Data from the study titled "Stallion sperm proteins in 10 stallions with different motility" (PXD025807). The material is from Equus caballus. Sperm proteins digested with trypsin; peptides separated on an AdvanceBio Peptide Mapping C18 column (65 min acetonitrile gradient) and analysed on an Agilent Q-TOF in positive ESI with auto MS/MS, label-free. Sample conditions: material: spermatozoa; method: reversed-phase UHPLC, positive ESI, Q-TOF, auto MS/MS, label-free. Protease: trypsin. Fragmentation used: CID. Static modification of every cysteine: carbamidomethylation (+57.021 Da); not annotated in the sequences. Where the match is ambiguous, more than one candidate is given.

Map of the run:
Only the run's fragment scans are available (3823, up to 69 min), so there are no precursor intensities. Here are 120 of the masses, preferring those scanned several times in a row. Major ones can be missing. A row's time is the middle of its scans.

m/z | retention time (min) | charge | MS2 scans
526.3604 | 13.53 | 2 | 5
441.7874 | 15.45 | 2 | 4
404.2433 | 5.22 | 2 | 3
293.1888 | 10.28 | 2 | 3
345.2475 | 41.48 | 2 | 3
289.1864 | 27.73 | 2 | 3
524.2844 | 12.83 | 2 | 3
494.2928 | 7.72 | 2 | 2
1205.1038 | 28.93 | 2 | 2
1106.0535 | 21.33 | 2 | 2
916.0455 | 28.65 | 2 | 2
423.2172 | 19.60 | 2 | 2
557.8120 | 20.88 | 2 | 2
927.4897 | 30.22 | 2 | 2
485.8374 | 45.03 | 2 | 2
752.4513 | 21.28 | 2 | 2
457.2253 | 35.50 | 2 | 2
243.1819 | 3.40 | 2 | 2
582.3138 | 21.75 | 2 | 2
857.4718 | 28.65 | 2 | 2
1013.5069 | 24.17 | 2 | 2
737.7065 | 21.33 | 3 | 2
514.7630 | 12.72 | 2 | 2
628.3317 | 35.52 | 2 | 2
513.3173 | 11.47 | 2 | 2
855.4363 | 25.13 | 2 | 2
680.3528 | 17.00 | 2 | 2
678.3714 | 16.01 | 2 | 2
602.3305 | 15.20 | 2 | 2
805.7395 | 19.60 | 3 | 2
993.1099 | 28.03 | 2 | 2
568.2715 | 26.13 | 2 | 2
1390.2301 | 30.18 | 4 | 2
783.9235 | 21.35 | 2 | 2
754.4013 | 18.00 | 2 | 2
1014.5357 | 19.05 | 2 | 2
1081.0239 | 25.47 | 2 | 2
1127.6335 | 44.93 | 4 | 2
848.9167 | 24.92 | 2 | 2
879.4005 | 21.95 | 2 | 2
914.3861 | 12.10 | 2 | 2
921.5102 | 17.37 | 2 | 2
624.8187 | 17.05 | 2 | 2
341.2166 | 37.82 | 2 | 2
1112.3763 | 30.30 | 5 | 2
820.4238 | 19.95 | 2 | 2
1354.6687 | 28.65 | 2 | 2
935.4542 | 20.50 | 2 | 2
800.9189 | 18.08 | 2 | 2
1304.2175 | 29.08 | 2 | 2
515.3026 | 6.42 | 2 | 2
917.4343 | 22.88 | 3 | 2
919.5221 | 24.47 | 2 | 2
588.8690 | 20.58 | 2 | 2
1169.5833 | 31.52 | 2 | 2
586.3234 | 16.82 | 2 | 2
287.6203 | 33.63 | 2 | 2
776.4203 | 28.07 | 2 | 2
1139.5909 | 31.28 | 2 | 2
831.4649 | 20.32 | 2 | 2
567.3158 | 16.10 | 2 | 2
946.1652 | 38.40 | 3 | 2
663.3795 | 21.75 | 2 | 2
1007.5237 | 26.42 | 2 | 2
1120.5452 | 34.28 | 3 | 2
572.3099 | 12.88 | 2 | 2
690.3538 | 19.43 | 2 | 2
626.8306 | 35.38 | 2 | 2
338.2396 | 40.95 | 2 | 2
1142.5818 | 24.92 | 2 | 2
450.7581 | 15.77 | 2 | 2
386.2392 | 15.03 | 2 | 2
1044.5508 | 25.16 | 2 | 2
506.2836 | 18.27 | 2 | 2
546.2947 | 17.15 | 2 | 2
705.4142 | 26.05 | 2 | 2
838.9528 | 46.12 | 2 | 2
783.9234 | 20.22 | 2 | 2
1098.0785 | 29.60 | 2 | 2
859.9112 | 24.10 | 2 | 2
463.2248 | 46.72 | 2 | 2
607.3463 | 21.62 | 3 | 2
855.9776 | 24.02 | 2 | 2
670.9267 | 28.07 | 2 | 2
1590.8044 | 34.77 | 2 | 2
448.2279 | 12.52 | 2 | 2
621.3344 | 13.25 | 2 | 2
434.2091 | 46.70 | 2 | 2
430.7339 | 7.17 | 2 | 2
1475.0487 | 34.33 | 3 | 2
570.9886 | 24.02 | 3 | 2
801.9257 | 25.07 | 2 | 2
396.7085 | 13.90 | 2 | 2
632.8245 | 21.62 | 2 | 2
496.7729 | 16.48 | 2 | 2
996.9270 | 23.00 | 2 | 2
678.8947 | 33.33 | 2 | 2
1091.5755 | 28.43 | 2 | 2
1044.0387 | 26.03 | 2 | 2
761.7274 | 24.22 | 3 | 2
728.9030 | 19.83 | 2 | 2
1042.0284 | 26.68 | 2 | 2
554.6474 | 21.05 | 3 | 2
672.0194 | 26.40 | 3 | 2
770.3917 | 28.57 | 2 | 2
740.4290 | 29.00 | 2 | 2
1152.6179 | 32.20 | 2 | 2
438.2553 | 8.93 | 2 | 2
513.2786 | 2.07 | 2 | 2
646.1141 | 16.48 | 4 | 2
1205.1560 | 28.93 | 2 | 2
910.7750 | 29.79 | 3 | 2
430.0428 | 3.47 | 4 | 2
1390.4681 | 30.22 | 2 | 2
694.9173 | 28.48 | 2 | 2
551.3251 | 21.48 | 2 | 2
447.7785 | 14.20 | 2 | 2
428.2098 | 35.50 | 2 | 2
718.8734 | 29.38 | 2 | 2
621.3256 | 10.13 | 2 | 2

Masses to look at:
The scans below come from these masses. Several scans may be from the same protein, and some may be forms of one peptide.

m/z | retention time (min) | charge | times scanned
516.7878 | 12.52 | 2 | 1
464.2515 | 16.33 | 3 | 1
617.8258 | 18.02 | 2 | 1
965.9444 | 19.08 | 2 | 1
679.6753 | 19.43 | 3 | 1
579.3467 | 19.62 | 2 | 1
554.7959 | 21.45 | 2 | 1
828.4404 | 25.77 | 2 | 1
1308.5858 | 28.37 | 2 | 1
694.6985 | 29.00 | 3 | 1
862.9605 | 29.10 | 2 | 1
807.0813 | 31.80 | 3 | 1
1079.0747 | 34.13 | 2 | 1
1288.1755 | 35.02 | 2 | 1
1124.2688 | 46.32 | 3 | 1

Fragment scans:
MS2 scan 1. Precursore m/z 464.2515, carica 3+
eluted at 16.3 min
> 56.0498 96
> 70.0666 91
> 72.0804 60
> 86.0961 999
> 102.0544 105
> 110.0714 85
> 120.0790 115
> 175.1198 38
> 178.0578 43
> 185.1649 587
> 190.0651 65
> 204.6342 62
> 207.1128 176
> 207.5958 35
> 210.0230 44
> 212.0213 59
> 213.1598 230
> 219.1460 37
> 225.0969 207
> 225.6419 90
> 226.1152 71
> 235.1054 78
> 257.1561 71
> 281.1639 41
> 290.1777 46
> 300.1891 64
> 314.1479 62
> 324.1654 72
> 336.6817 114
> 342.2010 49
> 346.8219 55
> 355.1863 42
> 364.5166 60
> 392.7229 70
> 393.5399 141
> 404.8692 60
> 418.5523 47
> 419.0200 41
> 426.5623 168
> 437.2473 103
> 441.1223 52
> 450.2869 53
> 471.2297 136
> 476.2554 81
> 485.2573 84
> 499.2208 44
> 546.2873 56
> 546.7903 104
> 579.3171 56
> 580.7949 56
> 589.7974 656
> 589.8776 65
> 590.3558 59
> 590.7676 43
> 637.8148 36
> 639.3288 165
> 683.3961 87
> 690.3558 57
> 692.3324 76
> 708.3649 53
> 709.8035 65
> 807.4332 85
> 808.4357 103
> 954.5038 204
Candidates, best first:
  LVSHFVEEFKR - secure, 99%
Labelled peaks:
y1 175.1198
y3 450.2869
y3++ 225.6419
y4 579.3171
y5 708.3649
y6 807.4332
y7 954.5038
y8++ 546.2873
y9++ 589.7974
y10++ 639.3288
b2 213.1598
b3 300.1891
b4 437.2473
b6 683.3961
b6++ 342.2010
y4-H2O++ 281.1639
y5-H2O 690.3558
y9-H2O++ 580.7949
a2 185.1649
internal SH 225.0969
internal VSH 324.1654
internal VSHF 471.2297
imm V 72.0804
imm L/I 86.0961
imm E 102.0544
imm H 110.0714
imm F 120.0790

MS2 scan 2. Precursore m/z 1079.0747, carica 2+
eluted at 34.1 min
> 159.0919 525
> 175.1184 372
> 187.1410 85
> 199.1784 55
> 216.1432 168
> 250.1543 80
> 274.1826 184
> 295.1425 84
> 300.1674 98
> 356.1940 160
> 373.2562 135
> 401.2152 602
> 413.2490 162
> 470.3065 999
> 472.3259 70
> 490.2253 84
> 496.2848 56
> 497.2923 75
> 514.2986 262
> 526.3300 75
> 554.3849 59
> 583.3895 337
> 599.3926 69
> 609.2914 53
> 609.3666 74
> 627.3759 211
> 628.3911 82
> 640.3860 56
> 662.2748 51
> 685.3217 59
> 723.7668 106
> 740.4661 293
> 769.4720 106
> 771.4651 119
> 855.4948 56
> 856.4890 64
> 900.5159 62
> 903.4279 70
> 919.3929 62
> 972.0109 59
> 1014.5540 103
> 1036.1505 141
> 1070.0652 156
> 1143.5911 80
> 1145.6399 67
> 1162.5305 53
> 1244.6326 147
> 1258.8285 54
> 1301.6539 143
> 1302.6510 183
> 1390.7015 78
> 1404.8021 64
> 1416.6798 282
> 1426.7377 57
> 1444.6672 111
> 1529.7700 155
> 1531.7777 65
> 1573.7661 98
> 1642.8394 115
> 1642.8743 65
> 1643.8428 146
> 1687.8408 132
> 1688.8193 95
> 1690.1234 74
Candidates, best first:
  TLWTVLDAIDQMWLPVVR via the M+1 peak - favoured, 65%
  something unlisted - outside chance, 35%
Labelled peaks:
y1 175.1184
y2 274.1826
y3 373.2562
y4 470.3065
y5 583.3895
y6 769.4720
y7 900.5159
y9 1143.5911
b3 401.2152
b13 1573.7661
a2 187.1410
prec-NH3++ 1070.0652
internal LW 300.1674
imm W 159.0919

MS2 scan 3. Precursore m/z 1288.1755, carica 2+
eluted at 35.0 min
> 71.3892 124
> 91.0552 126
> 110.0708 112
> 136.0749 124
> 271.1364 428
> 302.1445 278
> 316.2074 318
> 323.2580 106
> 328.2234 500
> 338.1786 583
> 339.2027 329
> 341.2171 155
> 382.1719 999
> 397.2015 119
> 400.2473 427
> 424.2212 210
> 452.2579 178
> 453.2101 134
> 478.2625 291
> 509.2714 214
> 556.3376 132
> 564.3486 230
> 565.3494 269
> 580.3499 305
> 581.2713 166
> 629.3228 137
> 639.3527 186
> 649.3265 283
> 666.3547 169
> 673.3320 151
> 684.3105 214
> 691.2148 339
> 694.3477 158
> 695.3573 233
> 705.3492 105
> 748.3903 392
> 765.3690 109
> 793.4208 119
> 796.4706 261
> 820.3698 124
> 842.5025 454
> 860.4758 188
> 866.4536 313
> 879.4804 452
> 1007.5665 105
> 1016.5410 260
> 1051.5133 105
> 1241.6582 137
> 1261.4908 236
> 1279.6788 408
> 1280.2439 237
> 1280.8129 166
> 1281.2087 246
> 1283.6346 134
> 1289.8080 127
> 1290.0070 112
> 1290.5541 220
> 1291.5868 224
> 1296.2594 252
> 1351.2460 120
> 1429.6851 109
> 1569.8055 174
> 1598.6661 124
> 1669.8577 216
Candidates, best first:
  FYAAQIVLTFEYLHSLDLIYR - secure, 99%
Labelled peaks:
y2 338.1786
y4 564.3486
y7 879.4804
y8 1016.5410
y13 1669.8577
b3 382.1719
b4 453.2101
b5 581.2713
b6 694.3477
b7 793.4208
b9 1007.5665
b11 1283.6346
b12-NH3 1429.6851
a6 666.3547
prec-NH3++ 1279.6788
internal AAQ 271.1364
internal QIV 341.2171
imm H 110.0708
imm Y 136.0749

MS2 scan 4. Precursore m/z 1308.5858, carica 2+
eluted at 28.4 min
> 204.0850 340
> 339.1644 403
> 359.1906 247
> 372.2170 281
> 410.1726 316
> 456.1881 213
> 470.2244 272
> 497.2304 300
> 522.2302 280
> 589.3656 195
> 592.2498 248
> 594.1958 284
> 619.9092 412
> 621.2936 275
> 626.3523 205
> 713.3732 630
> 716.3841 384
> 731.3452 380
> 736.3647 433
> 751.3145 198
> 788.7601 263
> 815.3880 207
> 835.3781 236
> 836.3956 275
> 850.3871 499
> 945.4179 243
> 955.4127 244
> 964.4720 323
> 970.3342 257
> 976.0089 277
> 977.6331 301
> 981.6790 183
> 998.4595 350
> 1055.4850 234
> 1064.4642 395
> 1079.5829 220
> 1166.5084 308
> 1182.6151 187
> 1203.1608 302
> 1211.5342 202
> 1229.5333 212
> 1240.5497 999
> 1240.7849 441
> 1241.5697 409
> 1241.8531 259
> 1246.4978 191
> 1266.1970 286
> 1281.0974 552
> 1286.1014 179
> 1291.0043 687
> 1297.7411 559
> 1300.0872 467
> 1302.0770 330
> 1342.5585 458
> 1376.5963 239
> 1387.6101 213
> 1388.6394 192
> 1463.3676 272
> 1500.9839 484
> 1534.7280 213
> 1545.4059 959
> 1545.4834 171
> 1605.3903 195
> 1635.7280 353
Candidates, best first:
  QIDASSFTMTFFGQGYSQGFGPDK - probable, 90%
Labelled peaks:
y3 359.1906
y8 835.3781
y9 998.4595
y10 1055.4850
y12 1240.5497
y13 1387.6101
y15 1635.7280
b8 850.3871
b11 1229.5333
b12 1376.5963
y11-NH3 1166.5084
b3-H2O 339.1644
b5-H2O 497.2304
b7-H2O 731.3452
b10-H2O 1064.4642
b11-H2O 1211.5342
prec-NH3++ 1300.0872

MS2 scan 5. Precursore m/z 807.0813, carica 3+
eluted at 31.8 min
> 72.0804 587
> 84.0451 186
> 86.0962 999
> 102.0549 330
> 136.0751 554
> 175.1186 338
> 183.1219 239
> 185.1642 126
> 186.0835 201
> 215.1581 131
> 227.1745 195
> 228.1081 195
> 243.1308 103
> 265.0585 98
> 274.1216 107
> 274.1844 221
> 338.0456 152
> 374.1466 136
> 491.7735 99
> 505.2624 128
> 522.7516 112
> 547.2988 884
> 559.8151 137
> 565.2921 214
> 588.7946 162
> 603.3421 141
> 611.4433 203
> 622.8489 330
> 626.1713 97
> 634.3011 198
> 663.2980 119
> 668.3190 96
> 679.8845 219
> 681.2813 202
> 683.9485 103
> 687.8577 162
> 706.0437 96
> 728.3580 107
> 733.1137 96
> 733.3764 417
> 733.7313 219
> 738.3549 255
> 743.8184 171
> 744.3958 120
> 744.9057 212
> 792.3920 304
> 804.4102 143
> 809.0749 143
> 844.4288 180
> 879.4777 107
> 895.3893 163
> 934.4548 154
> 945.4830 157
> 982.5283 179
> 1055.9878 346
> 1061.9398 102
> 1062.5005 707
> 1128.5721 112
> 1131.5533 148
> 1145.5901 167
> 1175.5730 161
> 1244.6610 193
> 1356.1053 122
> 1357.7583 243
Candidates, best first:
  LLELHVNYYVLEEAWCIVR - secure, 99%
Labelled peaks:
y1 175.1186
y2 274.1844
y4 547.2988
y5 733.3764
y6 804.4102
y8 1062.5005
y9 1175.5730
b2 227.1745
b8 982.5283
b8++ 491.7735
b9 1145.5901
b10 1244.6610
b11 1357.7583
y8-H2O++ 522.7516
y12-NH3++ 792.3920
b9-NH3 1128.5721
internal LE 243.1308
internal CI 274.1216
internal YVLE 505.2624
imm V 72.0804
imm E-H2O 84.0451
imm L/I 86.0962
imm E 102.0549
imm Y 136.0751

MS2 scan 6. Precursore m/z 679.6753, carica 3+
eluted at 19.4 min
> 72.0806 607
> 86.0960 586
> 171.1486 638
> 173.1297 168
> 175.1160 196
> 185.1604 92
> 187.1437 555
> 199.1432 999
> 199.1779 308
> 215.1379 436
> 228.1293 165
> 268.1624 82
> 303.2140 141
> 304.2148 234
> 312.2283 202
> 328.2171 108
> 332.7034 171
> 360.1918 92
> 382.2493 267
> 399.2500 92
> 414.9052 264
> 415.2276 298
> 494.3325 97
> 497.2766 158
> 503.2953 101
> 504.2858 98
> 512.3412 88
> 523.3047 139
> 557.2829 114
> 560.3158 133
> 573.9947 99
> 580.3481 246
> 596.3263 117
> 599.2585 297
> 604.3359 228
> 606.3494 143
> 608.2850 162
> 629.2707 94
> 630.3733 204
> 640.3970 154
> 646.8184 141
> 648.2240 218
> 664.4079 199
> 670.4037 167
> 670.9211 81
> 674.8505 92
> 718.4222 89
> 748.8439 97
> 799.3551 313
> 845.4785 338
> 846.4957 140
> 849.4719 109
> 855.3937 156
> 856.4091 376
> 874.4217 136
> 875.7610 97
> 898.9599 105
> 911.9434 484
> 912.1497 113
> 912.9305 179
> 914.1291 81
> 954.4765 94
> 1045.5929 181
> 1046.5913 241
Candidates, best first:
  TILLTTHHMDEADVLGDR - probable, 90%
Labelled peaks:
y1 175.1160
y8 874.4217
y11++ 629.2707
y15++ 855.3937
y16++ 911.9434
b2 215.1379
b3 328.2171
b11++ 646.8184
y8-H2O 856.4091
a2 187.1437
imm V 72.0806
imm L/I 86.0960

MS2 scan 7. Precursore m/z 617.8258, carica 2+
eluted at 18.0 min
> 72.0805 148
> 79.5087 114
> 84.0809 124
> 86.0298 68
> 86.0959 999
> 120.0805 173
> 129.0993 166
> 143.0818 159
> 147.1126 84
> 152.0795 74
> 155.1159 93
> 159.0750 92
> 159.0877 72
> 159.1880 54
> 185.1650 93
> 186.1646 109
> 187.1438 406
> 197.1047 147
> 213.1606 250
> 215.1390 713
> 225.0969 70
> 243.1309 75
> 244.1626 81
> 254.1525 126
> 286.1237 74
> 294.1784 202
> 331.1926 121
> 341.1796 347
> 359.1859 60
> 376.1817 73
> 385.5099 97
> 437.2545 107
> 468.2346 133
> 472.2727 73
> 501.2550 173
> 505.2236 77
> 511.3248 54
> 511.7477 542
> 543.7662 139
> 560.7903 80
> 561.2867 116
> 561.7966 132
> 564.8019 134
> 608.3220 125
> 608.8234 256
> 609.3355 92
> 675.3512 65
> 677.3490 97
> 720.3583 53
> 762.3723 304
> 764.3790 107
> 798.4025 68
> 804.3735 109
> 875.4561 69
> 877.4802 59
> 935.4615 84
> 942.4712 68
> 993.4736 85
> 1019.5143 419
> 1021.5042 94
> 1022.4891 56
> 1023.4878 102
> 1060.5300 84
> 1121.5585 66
Relative to scan 1, the neutral mass is about 156.10 Da lighter. Shared peaks include that scan's b2 and b4. Shifted by that mass, divided by the ion's charge: that scan's y7 to 798.4025 (y6 here), y8++ to 468.2346 (y7++ here), y9++ to 511.7477 (y8++ here), y10++ to 561.2867 (y9++ here).
Candidates, best first:
  LVSHFVEEFK - secure, 99%
Labelled peaks:
y1 147.1126
y2 294.1784
y6 798.4025
y7 935.4615
y7++ 468.2346
y8 1022.4891
y8++ 511.7477
y9 1121.5585
y9++ 561.2867
b2 213.1606
b4 437.2545
a2 185.1650
prec-H2O++ 608.8234
imm V 72.0805
imm K-NH3 84.0809
imm L/I 86.0959
imm F 120.0805

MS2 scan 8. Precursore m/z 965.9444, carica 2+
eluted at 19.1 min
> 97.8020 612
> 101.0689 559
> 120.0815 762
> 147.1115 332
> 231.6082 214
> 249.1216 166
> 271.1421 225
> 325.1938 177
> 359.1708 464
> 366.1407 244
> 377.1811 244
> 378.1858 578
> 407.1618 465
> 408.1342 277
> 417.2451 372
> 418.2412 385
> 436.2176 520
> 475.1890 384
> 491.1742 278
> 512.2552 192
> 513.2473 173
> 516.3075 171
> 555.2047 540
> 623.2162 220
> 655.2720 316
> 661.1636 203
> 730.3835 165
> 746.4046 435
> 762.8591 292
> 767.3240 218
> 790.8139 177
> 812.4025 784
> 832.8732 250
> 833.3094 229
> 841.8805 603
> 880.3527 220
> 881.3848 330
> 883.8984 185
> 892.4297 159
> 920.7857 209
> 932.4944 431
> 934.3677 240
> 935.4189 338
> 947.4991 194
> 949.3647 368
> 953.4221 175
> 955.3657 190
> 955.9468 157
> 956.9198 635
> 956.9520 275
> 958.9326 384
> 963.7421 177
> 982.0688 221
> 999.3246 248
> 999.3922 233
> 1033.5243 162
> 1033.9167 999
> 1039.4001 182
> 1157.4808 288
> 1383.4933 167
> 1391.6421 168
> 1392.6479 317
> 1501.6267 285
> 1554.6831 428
Candidates, best first:
  FTQYDENTWTEVNGVK - secure, 99%
Labelled peaks:
y1 147.1115
y4 417.2451
y5 516.3075
y7 746.4046
y8 932.4944
y9 1033.5243
y12 1391.6421
y13 1554.6831
y14++ 841.8805
b2 249.1216
b3 377.1811
b5 655.2720
b8 999.3922
y14-H2O++ 832.8732
y15-NH3++ 883.8984
b3-H2O 359.1708
b7-H2O 880.3527
prec-H2O++ 956.9520
internal YDE 408.1342
imm Q 101.0689
imm F 120.0815

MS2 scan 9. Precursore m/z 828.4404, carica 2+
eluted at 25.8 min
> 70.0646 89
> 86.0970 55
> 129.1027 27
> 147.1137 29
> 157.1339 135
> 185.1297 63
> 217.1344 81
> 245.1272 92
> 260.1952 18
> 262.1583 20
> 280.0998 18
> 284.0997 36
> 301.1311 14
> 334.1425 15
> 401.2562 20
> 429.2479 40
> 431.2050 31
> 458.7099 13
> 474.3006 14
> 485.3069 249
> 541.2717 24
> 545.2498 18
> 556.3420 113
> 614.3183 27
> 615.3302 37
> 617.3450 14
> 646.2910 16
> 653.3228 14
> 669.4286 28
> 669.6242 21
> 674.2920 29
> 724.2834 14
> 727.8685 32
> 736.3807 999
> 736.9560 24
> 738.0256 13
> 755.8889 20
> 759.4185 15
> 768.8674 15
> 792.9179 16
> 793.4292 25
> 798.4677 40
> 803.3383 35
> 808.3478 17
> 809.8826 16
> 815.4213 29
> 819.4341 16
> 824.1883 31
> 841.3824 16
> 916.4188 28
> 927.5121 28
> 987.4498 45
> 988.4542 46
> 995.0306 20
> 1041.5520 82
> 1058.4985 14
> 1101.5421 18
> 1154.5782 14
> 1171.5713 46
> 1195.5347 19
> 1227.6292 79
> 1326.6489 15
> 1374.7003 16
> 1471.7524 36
Candidates, best first:
  ALPFWNEEIAPQIK - secure, 99%
Labelled peaks:
y1 147.1137
y2 260.1952
y4 485.3069
y5 556.3420
y6 669.4286
y7 798.4677
y8 927.5121
y9 1041.5520
y10 1227.6292
y10++ 614.3183
y11 1374.7003
y12 1471.7524
y12++ 736.3807
y13++ 792.9179
b2 185.1297
b4 429.2479
b5 615.3302
b8 987.4498
b10 1171.5713
y1-H2O 129.1027
y12-NH3++ 727.8685
b7-NH3 841.3824
a2 157.1339
a4 401.2562
prec-H2O++ 819.4341
internal PF-CO 217.1344
internal PF 245.1272
internal WN 301.1311
internal PFW 431.2050
internal PFWN 545.2498
internal PFWNE 674.2920
internal PFWNEE 803.3383
imm P 70.0646
imm L/I 86.0970
b8 iso1 988.4542

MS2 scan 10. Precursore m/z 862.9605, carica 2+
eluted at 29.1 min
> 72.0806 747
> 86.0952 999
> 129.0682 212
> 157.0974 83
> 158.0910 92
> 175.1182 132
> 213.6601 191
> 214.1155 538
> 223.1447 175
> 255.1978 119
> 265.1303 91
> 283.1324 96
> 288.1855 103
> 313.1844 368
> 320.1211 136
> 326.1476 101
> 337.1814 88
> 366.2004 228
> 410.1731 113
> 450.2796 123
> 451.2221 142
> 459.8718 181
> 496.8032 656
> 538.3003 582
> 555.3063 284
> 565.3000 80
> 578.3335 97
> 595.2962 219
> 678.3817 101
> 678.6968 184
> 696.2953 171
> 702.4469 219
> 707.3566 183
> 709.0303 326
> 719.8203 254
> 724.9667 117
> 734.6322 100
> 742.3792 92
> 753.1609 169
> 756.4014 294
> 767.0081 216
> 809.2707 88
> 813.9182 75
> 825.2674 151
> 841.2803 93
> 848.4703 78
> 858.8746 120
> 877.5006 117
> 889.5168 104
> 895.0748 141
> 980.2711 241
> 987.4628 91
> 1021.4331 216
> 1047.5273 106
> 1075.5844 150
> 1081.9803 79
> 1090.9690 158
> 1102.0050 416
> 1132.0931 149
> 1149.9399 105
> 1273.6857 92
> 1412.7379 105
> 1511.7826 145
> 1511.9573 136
Candidates, best first:
  VNVSSYIHFLLNYR - secure, 99%
Labelled peaks:
y1 175.1182
y4 565.3000
y5 678.3817
y8 1075.5844
y8++ 538.3003
y11 1412.7379
y12 1511.7826
y12++ 756.4014
b2 214.1155
b3 313.1844
b9 1047.5273
b11 1273.6857
y1-NH3 158.0910
imm V 72.0806
imm L/I 86.0952

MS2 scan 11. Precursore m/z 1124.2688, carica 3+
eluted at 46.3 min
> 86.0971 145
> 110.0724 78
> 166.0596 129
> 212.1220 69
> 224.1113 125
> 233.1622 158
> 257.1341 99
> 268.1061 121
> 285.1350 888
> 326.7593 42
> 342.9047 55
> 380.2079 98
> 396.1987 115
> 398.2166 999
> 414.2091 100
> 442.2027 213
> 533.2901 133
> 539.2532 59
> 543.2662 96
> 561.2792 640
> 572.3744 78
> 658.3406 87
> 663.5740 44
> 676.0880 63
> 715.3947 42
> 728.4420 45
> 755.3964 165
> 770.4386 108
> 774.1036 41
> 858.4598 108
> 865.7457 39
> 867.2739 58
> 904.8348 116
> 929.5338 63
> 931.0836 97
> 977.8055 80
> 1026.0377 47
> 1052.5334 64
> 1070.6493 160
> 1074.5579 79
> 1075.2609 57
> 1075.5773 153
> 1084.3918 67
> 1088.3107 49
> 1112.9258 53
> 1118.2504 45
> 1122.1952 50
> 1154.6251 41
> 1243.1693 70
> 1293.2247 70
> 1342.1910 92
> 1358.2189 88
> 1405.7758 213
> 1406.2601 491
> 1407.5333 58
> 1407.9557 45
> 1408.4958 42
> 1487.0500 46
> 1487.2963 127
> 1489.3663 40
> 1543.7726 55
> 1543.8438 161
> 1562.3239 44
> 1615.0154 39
Candidates, best first:
  FHLYPEVIIAFWYRTIVGLMNFIGLETK - probable, 90%
Labelled peaks:
y9 1052.5334
y21++ 1243.1693
y24++ 1405.7758
y25++ 1487.2963
y26++ 1543.8438
b2 285.1350
b3 398.2166
b4 561.2792
b5 658.3406
b26++ 1562.3239
b3-H2O 380.2079
b4-H2O 543.2662
prec-H2O+++ 1118.2504
internal HLY 414.2091
imm L/I 86.0971
imm H 110.0724

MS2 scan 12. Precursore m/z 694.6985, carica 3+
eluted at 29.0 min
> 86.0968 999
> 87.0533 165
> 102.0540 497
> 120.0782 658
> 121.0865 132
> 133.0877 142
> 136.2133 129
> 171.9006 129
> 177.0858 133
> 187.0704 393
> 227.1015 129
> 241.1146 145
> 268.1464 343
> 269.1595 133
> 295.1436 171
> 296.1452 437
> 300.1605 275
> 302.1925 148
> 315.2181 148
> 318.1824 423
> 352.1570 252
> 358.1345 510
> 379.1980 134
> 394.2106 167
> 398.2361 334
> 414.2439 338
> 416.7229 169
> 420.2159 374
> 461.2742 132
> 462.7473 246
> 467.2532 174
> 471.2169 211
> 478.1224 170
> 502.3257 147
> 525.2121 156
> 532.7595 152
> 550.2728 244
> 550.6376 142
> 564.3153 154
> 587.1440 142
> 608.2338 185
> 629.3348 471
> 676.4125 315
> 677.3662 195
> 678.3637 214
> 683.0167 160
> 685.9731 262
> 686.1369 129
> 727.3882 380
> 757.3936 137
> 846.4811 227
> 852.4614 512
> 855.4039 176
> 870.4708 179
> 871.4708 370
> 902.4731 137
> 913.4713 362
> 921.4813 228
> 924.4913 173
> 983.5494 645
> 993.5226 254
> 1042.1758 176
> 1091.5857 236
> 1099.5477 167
Candidates, best first:
  HTLLEYLLGEGNLSQPAAR - uncertain, 50%
  something unlisted - uncertain, 50%
Labelled peaks:
y4 414.2439
y6 629.3348
y9 913.4713
y11 1099.5477
y11++ 550.2728
b6 757.3936
b6++ 379.1980
b7 870.4708
b8 983.5494
b13++ 727.3882
y8-NH3++ 420.2159
b7-H2O 852.4614
internal GEGN 358.1345
imm L/I 86.0968
imm E 102.0540

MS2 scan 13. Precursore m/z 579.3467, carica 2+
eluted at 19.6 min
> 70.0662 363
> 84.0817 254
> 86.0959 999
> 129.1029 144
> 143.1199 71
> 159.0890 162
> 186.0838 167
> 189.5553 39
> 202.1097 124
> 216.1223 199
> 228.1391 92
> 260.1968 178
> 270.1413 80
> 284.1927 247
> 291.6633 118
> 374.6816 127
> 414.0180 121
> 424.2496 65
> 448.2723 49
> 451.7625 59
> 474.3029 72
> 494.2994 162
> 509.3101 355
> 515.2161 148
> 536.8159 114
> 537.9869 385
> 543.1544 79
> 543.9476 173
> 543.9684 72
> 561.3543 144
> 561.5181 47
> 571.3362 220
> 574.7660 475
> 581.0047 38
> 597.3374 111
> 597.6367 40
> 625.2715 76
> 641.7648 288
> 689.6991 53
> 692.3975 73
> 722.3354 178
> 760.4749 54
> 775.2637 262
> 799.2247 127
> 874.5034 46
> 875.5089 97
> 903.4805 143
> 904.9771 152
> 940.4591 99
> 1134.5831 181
Candidates, best first:
  LGLNAQITSIK - secure, 99%
Labelled peaks:
y2 260.1968
y4 448.2723
y5 561.3543
y8 874.5034
y9++ 494.2994
b3 284.1927
b6 597.3374
y1-H2O 129.1029
b7-H2O 692.3975
a2 143.1199
imm K-NH3 84.0817
imm L/I 86.0959

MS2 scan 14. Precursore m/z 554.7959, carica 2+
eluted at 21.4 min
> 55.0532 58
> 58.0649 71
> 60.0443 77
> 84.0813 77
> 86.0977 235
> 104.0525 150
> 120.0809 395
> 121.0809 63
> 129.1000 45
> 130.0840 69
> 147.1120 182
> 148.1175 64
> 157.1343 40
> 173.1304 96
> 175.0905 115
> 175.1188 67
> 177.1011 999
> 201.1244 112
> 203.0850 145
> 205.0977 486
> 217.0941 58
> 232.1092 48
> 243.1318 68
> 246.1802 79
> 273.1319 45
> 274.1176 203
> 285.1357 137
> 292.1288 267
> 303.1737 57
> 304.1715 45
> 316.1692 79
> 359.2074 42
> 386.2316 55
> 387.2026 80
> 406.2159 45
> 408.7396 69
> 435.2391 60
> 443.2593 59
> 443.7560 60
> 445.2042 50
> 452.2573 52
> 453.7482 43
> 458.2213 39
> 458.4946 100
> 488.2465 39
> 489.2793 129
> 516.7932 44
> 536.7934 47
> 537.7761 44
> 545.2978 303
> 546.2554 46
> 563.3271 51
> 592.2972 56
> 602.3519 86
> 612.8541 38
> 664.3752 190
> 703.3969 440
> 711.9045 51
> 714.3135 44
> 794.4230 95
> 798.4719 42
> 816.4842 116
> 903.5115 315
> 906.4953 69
Candidates, best first:
  MALETFIQR - secure, 99%
Labelled peaks:
y1 175.1188
y2 303.1737
y4 563.3271
y5 664.3752
y7 906.4953
y7++ 453.7482
y8++ 489.2793
b2 203.0850
b3 316.1692
b4 445.2042
b5 546.2554
a2 175.0905
imm L/I 86.0977
imm M 104.0525
imm F 120.0809
Likely also present: GFSLTQDLVK/2 at m/z 554.30, with y1 147.1120, b2 205.0977, y2 246.1802, b3 292.1288, y5 602.3519, y6 703.3969, y7 816.4842, y8 903.5115

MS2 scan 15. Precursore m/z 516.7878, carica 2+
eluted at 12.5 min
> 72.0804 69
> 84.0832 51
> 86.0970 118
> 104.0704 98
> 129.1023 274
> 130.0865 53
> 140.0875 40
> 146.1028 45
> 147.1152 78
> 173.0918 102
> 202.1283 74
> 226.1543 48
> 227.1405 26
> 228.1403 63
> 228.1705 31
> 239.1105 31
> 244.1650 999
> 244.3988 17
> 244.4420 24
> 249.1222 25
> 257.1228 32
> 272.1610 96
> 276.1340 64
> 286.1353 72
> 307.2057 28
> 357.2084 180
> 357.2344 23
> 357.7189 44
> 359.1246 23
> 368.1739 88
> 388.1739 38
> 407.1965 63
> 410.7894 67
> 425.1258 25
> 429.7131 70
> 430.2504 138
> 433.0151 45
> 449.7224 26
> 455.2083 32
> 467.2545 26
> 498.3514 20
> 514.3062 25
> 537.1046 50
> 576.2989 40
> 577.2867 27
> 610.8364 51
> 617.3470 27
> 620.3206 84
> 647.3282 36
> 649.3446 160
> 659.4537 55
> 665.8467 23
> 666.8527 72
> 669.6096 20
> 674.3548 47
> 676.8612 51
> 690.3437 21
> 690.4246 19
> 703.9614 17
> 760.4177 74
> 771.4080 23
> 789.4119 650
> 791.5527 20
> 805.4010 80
Candidates, best first:
  TAVLASVENK via the M+1 peak - uncertain, 50%
  VKEFGIDPK - outside chance, 15%
  something unlisted - outside chance, 35%
Labelled peaks (first sequence):
y1 147.1152
y5 576.2989
y6 647.3282
y7 760.4177
y8++ 430.2504
b2 173.0918
b3 272.1610
y1-H2O 129.1023
y1-NH3 130.0865
a3 244.1650
imm V 72.0804
imm L/I 86.0970

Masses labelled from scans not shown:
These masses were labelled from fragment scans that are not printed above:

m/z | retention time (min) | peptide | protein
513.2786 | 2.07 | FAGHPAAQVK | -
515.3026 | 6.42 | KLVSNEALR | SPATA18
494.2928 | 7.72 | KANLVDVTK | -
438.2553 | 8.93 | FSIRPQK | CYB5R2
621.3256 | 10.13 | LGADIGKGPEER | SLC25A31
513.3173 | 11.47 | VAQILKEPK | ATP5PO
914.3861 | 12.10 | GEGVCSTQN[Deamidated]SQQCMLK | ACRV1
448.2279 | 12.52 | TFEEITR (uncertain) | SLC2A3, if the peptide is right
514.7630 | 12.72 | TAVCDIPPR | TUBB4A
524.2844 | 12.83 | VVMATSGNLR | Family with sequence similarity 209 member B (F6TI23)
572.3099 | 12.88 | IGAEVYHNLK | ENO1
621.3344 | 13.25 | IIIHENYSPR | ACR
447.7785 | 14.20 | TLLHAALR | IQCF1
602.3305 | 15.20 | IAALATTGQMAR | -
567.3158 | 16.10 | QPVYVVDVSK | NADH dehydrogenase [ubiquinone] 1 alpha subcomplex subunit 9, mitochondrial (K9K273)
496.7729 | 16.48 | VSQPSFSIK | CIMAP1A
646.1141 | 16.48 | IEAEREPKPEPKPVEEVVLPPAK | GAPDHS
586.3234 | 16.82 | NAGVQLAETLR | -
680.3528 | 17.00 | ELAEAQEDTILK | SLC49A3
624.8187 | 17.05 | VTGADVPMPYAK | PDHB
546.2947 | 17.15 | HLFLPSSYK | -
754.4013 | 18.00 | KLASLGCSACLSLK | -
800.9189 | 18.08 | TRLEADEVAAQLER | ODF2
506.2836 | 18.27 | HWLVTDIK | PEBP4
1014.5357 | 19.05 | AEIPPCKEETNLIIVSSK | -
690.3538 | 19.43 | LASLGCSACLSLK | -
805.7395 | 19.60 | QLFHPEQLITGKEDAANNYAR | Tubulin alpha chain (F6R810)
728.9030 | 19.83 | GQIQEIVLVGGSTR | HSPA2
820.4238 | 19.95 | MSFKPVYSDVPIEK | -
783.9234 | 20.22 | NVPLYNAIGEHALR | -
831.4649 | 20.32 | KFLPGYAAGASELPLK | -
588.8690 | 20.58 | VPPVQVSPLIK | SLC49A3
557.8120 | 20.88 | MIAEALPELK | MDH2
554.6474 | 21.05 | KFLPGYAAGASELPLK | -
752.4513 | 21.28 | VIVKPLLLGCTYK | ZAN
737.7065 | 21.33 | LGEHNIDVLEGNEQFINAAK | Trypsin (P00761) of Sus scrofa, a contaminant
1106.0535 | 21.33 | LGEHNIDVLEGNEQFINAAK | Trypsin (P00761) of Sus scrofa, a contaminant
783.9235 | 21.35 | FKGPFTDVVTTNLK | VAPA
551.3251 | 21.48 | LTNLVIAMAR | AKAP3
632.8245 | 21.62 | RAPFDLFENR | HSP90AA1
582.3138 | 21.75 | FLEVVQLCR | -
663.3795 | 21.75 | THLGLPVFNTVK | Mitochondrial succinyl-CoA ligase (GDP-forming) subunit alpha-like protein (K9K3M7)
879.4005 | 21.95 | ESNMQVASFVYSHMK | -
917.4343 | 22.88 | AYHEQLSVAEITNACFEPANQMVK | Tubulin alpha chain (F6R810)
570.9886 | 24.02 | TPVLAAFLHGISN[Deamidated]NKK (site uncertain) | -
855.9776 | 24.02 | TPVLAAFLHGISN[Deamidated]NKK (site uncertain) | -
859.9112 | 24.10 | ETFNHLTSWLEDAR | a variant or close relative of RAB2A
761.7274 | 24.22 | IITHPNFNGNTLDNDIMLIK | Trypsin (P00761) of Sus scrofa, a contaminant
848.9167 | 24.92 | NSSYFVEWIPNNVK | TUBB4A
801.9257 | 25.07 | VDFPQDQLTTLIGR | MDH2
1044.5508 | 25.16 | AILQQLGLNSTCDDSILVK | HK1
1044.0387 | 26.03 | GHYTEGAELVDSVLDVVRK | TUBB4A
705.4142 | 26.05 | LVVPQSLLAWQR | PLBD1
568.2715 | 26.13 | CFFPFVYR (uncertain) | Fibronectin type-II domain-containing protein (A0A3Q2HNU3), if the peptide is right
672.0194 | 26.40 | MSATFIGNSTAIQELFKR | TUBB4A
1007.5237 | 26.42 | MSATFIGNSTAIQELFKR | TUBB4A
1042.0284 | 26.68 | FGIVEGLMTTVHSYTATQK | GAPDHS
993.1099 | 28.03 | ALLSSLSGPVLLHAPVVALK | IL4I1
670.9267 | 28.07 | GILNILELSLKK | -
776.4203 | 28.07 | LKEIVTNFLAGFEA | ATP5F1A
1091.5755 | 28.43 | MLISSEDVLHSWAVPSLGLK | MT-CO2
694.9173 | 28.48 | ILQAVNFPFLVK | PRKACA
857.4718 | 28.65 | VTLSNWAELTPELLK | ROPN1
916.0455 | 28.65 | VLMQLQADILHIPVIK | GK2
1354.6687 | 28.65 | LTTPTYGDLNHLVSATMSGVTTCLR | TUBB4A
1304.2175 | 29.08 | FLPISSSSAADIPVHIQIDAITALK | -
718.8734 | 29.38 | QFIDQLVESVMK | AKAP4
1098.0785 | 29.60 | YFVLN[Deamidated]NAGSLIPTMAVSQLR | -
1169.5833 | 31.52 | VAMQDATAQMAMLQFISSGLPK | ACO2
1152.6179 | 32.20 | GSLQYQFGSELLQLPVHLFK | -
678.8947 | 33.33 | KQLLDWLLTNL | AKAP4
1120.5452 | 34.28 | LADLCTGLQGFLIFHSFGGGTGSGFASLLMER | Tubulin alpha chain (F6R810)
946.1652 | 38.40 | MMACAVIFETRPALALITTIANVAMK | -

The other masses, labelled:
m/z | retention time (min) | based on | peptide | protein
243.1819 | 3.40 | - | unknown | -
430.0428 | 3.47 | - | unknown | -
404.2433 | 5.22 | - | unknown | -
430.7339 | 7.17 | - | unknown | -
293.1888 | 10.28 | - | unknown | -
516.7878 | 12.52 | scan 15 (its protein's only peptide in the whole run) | TAVLASVENK via the M+1 peak (uncertain) | Isopropylmalate dehydrogenase-like domain-containing protein (A0A9L0TBQ5), if the peptide is right (rests on one peptide)
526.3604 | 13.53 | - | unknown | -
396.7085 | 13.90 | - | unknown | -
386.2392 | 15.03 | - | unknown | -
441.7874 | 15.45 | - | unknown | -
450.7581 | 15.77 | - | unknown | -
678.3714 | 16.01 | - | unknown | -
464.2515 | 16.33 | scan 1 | LVSHFVEEFKR | HSPA1L
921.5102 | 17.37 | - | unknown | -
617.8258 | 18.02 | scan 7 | LVSHFVEEFK | HSPA1L
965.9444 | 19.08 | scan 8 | FTQYDENTWTEVNGVK | IL4I1
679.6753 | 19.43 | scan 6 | TILLTTHHMDEADVLGDR | ABCA14
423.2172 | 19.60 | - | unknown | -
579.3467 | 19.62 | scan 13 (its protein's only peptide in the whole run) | LGLNAQITSIK | MBD1 (rests on one peptide)
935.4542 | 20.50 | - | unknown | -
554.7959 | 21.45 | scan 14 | MALETFIQR | IQCF1
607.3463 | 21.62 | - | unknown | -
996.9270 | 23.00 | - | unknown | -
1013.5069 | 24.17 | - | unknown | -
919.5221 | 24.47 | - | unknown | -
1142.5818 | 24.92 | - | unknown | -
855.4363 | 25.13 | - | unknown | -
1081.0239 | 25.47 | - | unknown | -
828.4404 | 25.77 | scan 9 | ALPFWNEEIAPQIK | PGAM2
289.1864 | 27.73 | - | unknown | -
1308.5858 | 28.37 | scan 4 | QIDASSFTMTFFGQGYSQGFGPDK | SCCPDH
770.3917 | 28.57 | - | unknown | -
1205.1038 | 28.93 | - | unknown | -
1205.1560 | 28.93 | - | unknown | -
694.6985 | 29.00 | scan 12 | HTLLEYLLGEGNLSQPAAR (uncertain) | IL4I1, if the peptide is right
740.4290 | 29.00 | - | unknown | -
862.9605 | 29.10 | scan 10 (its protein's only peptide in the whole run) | VNVSSYIHFLLNYR | HMGB4 (rests on one peptide)
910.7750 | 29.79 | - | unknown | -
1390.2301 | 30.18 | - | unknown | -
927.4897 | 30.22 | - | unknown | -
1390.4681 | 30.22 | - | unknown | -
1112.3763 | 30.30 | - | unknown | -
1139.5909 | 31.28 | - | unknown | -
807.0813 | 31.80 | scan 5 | LLELHVNYYVLEEAWCIVR | DPY19L2
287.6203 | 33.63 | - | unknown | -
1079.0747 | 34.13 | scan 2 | TLWTVLDAIDQMWLPVVR via the M+1 peak (uncertain) | a variant or close relative of PGAM2, if the peptide is right
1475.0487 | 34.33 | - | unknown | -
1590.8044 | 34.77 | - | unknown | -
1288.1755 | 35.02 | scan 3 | FYAAQIVLTFEYLHSLDLIYR | PRKACA
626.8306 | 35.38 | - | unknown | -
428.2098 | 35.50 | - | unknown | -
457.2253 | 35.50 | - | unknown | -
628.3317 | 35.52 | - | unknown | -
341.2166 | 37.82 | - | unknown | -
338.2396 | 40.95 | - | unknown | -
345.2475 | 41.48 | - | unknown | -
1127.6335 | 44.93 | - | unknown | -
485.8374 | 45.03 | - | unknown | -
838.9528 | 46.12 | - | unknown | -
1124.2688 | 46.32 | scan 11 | FHLYPEVIIAFWYRTIVGLMNFIGLETK | DPY19L2
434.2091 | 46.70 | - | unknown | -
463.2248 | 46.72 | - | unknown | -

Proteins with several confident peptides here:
- Scans 1 and 7: 2 peptides of Heat shock 70 kDa protein 1-like (HSPA1L, A0A9L0QWJ4). These scans cover residues 974-984 of its 1376 residues.
- Scans 5 and 11: 2 peptides of Dpy-19 like 2 (DPY19L2, A0A3Q2GVU4). These scans cover residues 205-232 and 703-721 of its 774 residues.